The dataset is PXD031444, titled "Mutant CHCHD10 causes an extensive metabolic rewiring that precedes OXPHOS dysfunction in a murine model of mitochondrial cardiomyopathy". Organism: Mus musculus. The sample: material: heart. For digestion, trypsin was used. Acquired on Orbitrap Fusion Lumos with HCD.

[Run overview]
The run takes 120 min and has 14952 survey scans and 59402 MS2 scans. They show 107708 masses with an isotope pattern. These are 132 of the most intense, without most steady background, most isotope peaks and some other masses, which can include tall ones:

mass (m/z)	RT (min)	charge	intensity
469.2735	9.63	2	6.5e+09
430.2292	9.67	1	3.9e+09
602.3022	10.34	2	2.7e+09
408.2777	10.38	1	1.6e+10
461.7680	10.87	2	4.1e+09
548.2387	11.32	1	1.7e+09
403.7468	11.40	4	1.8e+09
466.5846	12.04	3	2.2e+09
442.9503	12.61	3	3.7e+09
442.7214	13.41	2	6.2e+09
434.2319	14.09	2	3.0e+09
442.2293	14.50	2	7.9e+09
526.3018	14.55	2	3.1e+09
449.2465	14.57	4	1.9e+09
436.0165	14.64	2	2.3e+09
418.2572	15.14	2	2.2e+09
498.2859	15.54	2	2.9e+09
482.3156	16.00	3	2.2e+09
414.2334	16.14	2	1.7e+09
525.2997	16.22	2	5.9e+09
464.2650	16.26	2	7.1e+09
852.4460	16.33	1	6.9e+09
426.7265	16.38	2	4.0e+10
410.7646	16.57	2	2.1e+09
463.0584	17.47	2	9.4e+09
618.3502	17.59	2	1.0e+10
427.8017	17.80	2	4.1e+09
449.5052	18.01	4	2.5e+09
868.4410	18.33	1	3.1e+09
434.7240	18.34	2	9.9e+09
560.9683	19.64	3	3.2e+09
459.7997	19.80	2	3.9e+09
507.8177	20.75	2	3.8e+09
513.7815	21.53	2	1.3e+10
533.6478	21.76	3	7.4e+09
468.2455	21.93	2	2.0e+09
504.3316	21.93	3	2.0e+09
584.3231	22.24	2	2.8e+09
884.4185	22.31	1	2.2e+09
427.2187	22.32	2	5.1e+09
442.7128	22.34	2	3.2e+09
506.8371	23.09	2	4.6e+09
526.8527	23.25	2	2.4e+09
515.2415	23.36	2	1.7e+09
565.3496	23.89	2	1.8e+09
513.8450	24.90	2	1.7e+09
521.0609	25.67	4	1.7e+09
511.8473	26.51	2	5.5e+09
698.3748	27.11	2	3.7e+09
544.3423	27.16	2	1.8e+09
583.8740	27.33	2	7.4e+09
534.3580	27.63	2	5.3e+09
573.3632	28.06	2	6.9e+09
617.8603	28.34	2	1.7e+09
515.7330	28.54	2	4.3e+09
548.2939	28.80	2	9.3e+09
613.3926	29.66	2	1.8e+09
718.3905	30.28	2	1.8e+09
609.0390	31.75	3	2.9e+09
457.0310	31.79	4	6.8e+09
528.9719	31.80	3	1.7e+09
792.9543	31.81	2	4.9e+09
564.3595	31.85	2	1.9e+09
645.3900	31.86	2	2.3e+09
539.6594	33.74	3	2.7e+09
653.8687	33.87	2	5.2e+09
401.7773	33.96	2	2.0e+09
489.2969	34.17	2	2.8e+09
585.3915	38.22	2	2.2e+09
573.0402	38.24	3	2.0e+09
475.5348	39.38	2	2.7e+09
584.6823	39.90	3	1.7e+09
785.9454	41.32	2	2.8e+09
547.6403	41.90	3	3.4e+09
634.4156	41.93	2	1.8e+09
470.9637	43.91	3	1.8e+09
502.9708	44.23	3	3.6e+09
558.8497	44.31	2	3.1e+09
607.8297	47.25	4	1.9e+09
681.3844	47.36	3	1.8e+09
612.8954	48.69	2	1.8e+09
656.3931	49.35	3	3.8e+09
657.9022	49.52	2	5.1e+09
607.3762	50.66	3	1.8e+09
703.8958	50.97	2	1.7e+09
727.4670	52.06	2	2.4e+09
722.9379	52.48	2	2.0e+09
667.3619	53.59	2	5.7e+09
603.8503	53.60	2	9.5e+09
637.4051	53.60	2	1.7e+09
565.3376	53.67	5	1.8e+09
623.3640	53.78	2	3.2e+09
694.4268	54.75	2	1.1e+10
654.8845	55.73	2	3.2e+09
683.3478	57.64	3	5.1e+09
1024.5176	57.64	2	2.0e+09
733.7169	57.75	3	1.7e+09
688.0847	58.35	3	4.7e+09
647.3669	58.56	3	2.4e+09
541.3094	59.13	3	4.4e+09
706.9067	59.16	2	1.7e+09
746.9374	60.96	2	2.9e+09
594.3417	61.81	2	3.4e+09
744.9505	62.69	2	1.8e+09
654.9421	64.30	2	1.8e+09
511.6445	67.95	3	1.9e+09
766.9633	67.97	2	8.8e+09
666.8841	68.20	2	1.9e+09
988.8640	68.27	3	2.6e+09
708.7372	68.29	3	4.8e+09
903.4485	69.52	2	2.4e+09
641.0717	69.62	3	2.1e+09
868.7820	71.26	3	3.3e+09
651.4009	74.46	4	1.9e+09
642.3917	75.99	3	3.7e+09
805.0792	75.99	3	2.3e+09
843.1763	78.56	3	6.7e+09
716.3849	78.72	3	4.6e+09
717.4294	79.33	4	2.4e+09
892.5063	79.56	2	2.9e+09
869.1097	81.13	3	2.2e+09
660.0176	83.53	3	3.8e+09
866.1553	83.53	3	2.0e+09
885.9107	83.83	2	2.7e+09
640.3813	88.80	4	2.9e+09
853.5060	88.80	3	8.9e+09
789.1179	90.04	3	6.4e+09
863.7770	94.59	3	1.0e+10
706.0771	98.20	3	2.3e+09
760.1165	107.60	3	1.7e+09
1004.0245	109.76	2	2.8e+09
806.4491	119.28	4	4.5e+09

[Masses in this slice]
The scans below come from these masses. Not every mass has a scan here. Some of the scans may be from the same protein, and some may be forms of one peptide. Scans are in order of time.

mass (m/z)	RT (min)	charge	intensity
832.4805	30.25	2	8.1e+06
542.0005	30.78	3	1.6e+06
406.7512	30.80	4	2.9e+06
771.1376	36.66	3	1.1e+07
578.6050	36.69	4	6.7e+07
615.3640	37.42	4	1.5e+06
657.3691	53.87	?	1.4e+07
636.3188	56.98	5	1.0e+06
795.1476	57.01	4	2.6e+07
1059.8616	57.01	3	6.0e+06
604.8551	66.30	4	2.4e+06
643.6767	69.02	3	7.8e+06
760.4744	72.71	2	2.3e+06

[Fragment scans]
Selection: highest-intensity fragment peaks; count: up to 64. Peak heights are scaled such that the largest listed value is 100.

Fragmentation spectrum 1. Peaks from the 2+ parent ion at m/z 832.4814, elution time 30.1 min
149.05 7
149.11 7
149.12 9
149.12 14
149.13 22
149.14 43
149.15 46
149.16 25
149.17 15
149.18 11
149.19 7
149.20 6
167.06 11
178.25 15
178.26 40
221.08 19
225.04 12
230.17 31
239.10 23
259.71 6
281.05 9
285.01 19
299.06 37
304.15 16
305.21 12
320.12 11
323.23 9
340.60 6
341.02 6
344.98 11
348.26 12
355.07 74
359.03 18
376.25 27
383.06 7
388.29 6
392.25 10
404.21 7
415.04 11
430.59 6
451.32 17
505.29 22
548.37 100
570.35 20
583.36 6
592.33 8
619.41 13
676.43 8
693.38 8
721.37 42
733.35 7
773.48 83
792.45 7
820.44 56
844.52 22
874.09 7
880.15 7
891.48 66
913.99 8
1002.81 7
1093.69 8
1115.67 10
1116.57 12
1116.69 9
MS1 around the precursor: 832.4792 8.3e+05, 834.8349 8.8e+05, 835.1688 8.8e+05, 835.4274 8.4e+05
What it could be: {"[+304.2071]-AESEVAPGAPK[+304.2071]": "99%"}
Source protein: a variant or close relative of Myosin-binding protein C, cardiac-type (Mybpc3, O70468)
Fragment matches: 451.32 y1, 548.37 y2, 619.41 y3, 676.43 y4, 773.48 y5, 844.52 y6, 376.25 b1, 505.29 b2, 592.33 b3, 721.37 b4, 820.44 b5, 891.48 b6, 348.26 a1, 693.38 a4, 792.45 a5, 305.21 whole tag

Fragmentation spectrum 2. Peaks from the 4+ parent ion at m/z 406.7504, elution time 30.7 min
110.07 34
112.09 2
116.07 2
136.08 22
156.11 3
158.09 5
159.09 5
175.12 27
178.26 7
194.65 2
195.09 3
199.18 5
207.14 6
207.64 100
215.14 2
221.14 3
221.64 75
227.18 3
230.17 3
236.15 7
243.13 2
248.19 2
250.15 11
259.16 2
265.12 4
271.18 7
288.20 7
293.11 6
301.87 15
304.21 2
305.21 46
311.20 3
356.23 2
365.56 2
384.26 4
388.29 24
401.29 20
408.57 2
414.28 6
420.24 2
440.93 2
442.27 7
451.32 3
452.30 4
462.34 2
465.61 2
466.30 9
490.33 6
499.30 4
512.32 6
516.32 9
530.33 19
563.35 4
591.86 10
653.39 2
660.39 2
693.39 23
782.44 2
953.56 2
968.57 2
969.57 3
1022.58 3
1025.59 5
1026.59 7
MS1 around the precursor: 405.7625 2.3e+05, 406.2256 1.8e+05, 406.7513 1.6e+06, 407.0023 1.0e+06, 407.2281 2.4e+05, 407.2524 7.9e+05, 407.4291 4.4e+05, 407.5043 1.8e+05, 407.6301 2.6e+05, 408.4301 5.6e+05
What it could be: {"[+304.2071]-HGK[+304.2071]YELLR": "99%"}
Source protein: Small ribosomal subunit protein mS22 (Mrps22, Q9CXW2)
Fragment matches: 175.12 y1, 288.20 y2, 401.29 y3, 530.33 y4, 693.39 y5, 563.35 y6++, 591.86 y7++, 442.27 b1, 221.64 b1++, 499.30 b2, 250.15 b2++, 466.30 b3++, 311.20 b3+++, 365.56 b4+++, 408.57 b5+++, 158.09 y1-NH3, 271.18 y2-NH3, 384.26 y3-NH3, 512.32 y4-H2O, 414.28 a1, 199.18 int LL-CO, 215.14 int EL-CO, 227.18 int LL, 243.13 int EL, 265.12 int YE-CO, 293.11 int YE, 462.34 int GK[+304.2071]-CO, 490.33 int GK[+304.2071], 653.39 int GK[+304.2071]Y, 782.44 int GK[+304.2071]YE, 110.07 immonium H, 112.09 immonium R-NH3, 136.08 immonium Y, 305.21 whole tag

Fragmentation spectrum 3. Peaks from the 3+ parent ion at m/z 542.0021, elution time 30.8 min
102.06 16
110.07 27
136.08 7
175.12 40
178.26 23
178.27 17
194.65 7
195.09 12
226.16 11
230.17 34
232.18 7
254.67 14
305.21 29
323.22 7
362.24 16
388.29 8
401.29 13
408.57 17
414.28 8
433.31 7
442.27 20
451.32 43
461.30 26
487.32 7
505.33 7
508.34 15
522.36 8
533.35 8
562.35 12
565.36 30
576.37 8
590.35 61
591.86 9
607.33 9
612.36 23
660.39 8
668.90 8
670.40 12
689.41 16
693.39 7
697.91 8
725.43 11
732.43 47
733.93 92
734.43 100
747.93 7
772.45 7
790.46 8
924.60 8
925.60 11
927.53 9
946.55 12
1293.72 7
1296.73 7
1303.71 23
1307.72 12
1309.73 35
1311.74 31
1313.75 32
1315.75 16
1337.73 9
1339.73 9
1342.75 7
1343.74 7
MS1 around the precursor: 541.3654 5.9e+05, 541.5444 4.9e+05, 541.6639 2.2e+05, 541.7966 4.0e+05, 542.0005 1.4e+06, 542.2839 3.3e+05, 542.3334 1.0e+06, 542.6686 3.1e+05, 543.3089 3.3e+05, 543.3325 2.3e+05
Same neutral mass as scan 2, in a different charge state and at about the same time. Shared peaks include scan 2's b1, y1, y3, y5 and y7++.
What it could be: {"[+304.2071]-HGK[+304.2071]YELLR": "95%"}
Source protein: Small ribosomal subunit protein mS22 (Mrps22, Q9CXW2)
Fragment matches: 175.12 y1, 401.29 y3, 693.39 y5, 591.86 y7++, 442.27 b1, 612.36 b5++, 668.90 b6++, 660.39 b6-NH3++, 414.28 a1, 102.06 immonium E, 110.07 immonium H, 136.08 immonium Y, 305.21 whole tag

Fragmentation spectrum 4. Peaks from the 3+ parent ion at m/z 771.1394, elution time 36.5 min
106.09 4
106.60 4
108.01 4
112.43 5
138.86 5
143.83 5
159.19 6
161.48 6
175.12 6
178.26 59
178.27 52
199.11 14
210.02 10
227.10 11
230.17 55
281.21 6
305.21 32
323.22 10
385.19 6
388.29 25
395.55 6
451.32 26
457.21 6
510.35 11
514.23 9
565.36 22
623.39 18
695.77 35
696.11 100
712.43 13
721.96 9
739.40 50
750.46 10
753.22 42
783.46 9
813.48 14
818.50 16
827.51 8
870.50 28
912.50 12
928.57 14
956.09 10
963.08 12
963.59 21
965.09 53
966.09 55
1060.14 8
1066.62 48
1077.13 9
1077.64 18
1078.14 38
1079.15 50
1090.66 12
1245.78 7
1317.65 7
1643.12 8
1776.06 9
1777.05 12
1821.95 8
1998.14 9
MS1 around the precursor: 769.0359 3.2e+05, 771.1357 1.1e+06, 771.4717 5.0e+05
What it could be: {"PEPGK[+304.2071]K[+304.2071]PVSAFNK[+304.2071]": "99%"}
Source protein: Myosin-binding protein C, cardiac-type (Mybpc3, O70468)
Fragment matches: 451.32 y1, 565.36 y2, 712.43 y3, 783.46 y4, 870.50 y5, 1066.62 y7, 695.77 y11+++, 227.10 b2, 813.48 b5, 1245.78 b6, 623.39 b6++, 199.11 a2, 305.21 whole tag

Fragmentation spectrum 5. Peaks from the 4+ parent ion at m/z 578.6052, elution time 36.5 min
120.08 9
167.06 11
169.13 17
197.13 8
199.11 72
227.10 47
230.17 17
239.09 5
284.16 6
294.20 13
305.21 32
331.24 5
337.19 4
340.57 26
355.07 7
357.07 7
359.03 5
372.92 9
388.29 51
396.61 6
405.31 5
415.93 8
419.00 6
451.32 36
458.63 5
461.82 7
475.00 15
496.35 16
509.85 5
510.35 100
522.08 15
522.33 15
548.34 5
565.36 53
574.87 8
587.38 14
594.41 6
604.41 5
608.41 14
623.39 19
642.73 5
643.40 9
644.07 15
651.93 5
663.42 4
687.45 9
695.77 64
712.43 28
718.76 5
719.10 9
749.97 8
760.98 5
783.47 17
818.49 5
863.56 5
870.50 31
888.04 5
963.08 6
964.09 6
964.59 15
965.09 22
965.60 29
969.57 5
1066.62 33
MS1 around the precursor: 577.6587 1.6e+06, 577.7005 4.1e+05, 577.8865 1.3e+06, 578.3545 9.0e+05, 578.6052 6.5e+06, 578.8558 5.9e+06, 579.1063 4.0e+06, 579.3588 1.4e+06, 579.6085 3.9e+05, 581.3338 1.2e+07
Same neutral mass as scan 4, in a different charge state and at about the same time. Recurring here: scan 4's b6++, y1, y2, y3, y4, y5, y7 and y11+++.
What it could be: {"PEPGK[+304.2071]K[+304.2071]PVSAFNK[+304.2071]": "99%"}
Source protein: Myosin-binding protein C, cardiac-type (Mybpc3, O70468)
Fragment matches: 451.32 y1, 565.36 y2, 712.43 y3, 783.47 y4, 870.50 y5, 969.57 y6, 1066.62 y7, 749.97 y8++, 663.42 y10+++, 695.77 y11+++, 522.08 y11++++, 227.10 b2, 623.39 b6++, 415.93 b6+++, 548.34 y2-NH3, 199.11 a2, 169.13 int PV-CO, 197.13 int PV, 284.16 int PVS, 587.38 int PGK[+304.2071], 120.08 immonium F, 305.21 whole tag, 522.33 y11++++ 13C

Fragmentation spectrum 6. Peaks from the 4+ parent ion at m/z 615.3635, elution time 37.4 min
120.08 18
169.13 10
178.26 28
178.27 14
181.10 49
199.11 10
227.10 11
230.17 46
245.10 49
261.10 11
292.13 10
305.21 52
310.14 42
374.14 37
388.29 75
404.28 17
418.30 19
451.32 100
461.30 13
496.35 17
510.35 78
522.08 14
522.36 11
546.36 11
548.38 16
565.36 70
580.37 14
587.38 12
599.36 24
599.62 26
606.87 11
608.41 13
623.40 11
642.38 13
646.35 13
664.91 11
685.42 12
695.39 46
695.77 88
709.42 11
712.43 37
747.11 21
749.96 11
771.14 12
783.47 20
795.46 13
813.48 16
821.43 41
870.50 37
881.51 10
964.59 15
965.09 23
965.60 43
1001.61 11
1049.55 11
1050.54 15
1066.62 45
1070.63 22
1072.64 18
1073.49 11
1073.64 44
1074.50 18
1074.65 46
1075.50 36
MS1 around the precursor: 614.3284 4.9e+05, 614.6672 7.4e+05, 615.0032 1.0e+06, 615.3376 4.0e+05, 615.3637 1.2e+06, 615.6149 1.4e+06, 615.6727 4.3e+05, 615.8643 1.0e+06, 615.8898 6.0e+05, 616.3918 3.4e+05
Against scan 4, the neutral mass is about 147.03 Da heavier. Shared peaks include scan 4's y1, y2, y3, y4, y5, y7 and y11+++. Moved by the same mass: that scan's b2 to 374.14 (b3 here).
What it could be: {"M[+15.9949]PEPGK[+304.2071]K[+304.2071]PVSAFNK[+304.2071]": "85%", "MP[+15.9949]EPGK[+304.2071]K[+304.2071]PVSAFNK[+304.2071]": "10%"}
Same sequence; the site is what is uncertain.
Source protein: Myosin-binding protein C, cardiac-type (Mybpc3, O70468)
Fragment matches under the best match: 451.32 y1, 565.36 y2, 712.43 y3, 783.47 y4, 870.50 y5, 1066.62 y7, 749.96 y8++, 695.77 y11+++, 522.08 y11++++, 771.14 y13+++, 245.10 b2, 374.14 b3, 181.10 b2-CH4SO, 310.14 b3-CH4SO, 599.36 prec-CH4SO++++, 587.38 int PGK[+304.2071], 813.48 int PEPGK[+304.2071], 120.08 immonium F, 305.21 whole tag, 599.62 prec-CH4SO++++ 13C

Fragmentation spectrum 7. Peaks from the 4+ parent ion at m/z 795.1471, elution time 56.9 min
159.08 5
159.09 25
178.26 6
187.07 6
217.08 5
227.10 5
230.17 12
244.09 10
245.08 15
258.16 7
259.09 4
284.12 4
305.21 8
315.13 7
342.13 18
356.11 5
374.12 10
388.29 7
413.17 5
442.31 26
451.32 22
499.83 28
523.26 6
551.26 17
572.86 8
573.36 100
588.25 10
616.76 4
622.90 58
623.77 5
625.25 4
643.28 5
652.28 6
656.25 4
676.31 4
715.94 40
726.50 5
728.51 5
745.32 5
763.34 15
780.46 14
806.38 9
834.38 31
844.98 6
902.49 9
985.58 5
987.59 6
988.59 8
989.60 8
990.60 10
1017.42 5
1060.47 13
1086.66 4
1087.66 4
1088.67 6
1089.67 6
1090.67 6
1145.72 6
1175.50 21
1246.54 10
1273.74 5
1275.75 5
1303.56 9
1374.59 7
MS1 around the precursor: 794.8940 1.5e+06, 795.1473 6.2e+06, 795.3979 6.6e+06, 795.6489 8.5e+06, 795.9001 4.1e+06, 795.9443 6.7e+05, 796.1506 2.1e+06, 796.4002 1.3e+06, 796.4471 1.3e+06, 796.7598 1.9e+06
What it could be: {"ASTGPHPDAPEDAGADEEWVFDK[+304.2071]K[+304.2071]": "99%"}
Source protein: a variant or close relative of Myosin-binding protein C, cardiac-type (Mybpc3, O70468)
Fragment matches: 451.32 y1, 442.31 y2++, 499.83 y3++, 1145.72 y4, 573.36 y4++, 622.90 y5++, 715.94 y6++, 780.46 y7++, 844.98 y8++, 902.49 y9++, 159.08 b2, 551.26 b6, 763.34 b8, 834.38 b9, 1060.47 b11, 1175.50 b12, 588.25 b12++, 1246.54 b13, 623.77 b13++, 1303.56 b14, 652.28 b14++, 1374.59 b15, 745.32 b16++, 643.28 b14-H2O++, 523.26 a6, 806.38 a9, 187.07 int DA, 217.08 int ED-CO, 227.10 int PE, 244.09 int DAG, 245.08 int ED, 259.09 int EE, 284.12 int PDA, 315.13 int DAGA, 342.13 int PED, 356.11 int DEE-H2O, 374.12 int DEE, 413.17 int DAPE, 625.25 int PDAPED, 159.09 immonium W, 305.21 whole tag

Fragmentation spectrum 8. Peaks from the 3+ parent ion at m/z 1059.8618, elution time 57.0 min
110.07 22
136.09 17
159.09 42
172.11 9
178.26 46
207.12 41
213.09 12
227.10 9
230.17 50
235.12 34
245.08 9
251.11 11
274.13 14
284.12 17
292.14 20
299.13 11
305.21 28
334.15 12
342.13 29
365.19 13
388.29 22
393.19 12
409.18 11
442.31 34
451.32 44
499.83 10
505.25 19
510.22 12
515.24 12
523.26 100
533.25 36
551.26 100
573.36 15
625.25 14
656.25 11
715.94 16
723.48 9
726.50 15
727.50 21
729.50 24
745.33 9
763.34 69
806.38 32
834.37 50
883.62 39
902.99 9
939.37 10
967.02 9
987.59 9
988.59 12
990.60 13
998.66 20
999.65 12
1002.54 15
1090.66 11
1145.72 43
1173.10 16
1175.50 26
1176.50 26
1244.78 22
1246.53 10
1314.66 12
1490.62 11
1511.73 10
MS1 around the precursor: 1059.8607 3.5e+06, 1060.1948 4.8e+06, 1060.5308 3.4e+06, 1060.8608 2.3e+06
Same neutral mass as scan 7, at another charge and at about the same time. The peaks in common include scan 7's b12, b13, y1, y2++, y3++, y4, y4++ and y6++.
What it could be: {"ASTGPHPDAPEDAGADEEWVFDK[+304.2071]K[+304.2071]": "99%"}
Source protein: a variant or close relative of Myosin-binding protein C, cardiac-type (Mybpc3, O70468)
Fragment matches: 451.32 y1, 883.62 y2, 442.31 y2++, 499.83 y3++, 1145.72 y4, 573.36 y4++, 1244.78 y5, 715.94 y6++, 551.26 b6, 763.34 b8, 834.37 b9, 1175.50 b12, 1246.53 b13, 299.13 b4-H2O, 533.25 b6-H2O, 523.26 a6, 806.38 a9, 207.12 int PH-CO, 213.09 int PD, 227.10 int PE, 235.12 int PH, 245.08 int ED, 284.12 int PDA, 292.14 int GPH, 342.13 int PED, 393.19 int TGPH, 510.22 int PDAPE, 625.25 int PDAPED, 110.07 immonium H, 159.09 immonium W, 305.21 whole tag, 1176.50 b12 13C

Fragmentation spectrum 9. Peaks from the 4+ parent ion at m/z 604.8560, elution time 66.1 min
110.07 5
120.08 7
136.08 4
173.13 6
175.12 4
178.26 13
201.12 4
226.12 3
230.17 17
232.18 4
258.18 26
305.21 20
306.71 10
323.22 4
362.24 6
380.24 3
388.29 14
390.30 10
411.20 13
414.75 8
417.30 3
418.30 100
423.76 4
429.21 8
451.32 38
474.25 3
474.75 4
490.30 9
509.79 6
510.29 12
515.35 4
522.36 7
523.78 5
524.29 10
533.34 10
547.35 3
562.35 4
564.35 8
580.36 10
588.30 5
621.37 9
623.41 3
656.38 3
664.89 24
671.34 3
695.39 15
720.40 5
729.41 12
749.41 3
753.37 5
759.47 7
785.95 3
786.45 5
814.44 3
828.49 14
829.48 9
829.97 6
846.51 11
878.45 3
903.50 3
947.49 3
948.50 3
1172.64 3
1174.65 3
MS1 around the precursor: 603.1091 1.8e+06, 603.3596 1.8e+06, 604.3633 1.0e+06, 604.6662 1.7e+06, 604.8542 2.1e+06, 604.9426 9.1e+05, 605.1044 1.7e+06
What it could be: {"[+304.2071]-IPPFSLESNK[+304.2071]DEK[+304.2071]": "99%"}
Source protein: Polymerase delta-interacting protein 2 (Poldip2, Q91VA6)
Fragment matches: 451.32 y1, 580.36 y2, 695.39 y3, 564.35 y4++, 621.37 y5++, 664.89 y6++, 729.41 y7++, 785.95 y8++, 418.30 b1, 515.35 b2, 759.47 b4, 846.51 b5, 562.35 y2-H2O, 656.38 y6-NH3++, 720.40 y7-H2O++, 828.49 b5-H2O, 390.30 a1, 173.13 int SL-CO, 201.12 int SL, 429.21 int PPFS, 547.35 int NK[+304.2071], 671.34 int PPFSLE, 749.41 int SNK[+304.2071]D, 120.08 immonium F, 305.21 whole tag, 786.45 y8++ 13C

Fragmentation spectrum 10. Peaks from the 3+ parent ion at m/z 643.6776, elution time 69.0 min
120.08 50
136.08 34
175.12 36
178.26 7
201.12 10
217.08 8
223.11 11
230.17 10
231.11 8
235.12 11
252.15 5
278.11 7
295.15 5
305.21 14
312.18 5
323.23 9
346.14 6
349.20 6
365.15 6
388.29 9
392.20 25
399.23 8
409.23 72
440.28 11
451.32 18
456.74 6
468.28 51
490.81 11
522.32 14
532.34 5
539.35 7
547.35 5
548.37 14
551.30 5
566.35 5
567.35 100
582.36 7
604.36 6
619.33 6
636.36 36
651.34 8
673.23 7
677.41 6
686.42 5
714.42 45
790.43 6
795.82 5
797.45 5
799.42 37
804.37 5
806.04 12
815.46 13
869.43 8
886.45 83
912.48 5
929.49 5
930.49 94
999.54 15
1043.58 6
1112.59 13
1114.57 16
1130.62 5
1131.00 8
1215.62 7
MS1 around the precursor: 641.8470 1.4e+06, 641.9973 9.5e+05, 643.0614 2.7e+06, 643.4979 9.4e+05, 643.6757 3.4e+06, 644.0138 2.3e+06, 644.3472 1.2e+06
What it could be: {"[+304.2071]-YVFTDISYNIPHR": "99%"}
Source protein: Small ribosomal subunit protein mS22 (Mrps22, Q9CXW2)
Fragment matches: 175.12 y1, 312.18 y2, 409.23 y3, 522.32 y4, 636.36 y5, 799.42 y6, 886.45 y7, 999.54 y8, 1114.57 y9, 1215.62 y10, 468.28 b1, 567.35 b2, 714.42 b3, 815.46 b4, 930.49 b5, 1043.58 b6, 295.15 y2-NH3, 392.20 y3-NH3, 619.33 y5-NH3, 869.43 y7-NH3, 797.45 b4-H2O, 912.48 b5-H2O, 1112.59 b7-H2O, 440.28 a1, 539.35 a2, 686.42 a3, 201.12 int IS, 217.08 int TD, 235.12 int PH, 278.11 int YN, 365.15 int SYN, 120.08 immonium F, 136.08 immonium Y, 305.21 whole tag

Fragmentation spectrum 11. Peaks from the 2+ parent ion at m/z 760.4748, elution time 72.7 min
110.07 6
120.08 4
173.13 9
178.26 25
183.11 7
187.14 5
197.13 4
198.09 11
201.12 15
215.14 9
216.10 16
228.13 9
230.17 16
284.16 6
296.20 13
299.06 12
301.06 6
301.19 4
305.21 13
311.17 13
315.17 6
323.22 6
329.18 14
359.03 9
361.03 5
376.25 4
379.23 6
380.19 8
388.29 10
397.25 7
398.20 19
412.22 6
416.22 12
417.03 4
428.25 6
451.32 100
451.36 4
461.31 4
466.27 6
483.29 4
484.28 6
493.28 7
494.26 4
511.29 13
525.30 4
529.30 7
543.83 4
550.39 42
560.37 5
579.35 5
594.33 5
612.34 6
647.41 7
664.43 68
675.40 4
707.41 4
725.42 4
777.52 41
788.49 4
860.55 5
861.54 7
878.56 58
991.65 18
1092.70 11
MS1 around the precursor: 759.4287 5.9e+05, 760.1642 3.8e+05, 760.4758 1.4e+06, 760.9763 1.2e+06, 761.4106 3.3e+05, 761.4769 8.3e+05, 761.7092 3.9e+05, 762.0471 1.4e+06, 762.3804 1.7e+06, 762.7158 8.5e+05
What it could be: {"ISLNTLTLNVK[+304.2071]": "99%"}
Source protein: Flotillin-1 (Flot1, O08917)
Fragment matches: 451.32 y1, 550.39 y2, 664.43 y3, 777.52 y4, 878.56 y5, 991.65 y6, 1092.70 y7, 201.12 b2, 428.25 b4, 529.30 b5, 647.41 y3-NH3, 860.55 y5-H2O, 861.54 y5-NH3, 183.11 b2-H2O, 296.20 b3-H2O, 511.29 b5-H2O, 725.42 b7-H2O, 173.13 a2, 187.14 int TL-CO, 197.13 int TL-H2O, 198.09 int NT-H2O, 215.14 int TL, 216.10 int NT, 228.13 int LN, 311.17 int LNT-H2O, 315.17 int SLN, 329.18 int LNT, 416.22 int SLNT, 305.21 whole tag

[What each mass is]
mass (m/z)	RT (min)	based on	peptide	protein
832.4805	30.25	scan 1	[+304.2071]-AESEVAPGAPK[+304.2071]	a variant or close relative of Mybpc3
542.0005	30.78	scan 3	[+304.2071]-HGK[+304.2071]YELLR	Mrps22
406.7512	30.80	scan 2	[+304.2071]-HGK[+304.2071]YELLR	Mrps22
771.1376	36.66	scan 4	PEPGK[+304.2071]K[+304.2071]PVSAFNK[+304.2071]	Mybpc3
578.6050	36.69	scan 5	PEPGK[+304.2071]K[+304.2071]PVSAFNK[+304.2071]	Mybpc3
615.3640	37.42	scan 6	M[+15.9949]PEPGK[+304.2071]K[+304.2071]PVSAFNK[+304.2071] (site uncertain)	Mybpc3
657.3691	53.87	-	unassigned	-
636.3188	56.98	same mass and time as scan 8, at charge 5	ASTGPHPDAPEDAGADEEWVFDK[+304.2071]K[+304.2071]	a variant or close relative of Mybpc3
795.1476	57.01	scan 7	ASTGPHPDAPEDAGADEEWVFDK[+304.2071]K[+304.2071]	a variant or close relative of Mybpc3
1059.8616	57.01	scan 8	ASTGPHPDAPEDAGADEEWVFDK[+304.2071]K[+304.2071]	a variant or close relative of Mybpc3
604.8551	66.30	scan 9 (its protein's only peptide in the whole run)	[+304.2071]-IPPFSLESNK[+304.2071]DEK[+304.2071]	Poldip2 (rests on one peptide)
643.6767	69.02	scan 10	[+304.2071]-YVFTDISYNIPHR	Mrps22
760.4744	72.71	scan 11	ISLNTLTLNVK[+304.2071]	Flot1

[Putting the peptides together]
- Scans 1, 4, 5, 6, 7 and 8: 4 peptides of Myosin-binding protein C, cardiac-type (Mybpc3, O70468) or of its close relatives.
- Scans 2, 3 and 10: 2 peptides of Small ribosomal subunit protein mS22 (Mrps22, Q9CXW2). These scans cover residues 155-167 and 255-262 of its 359 residues.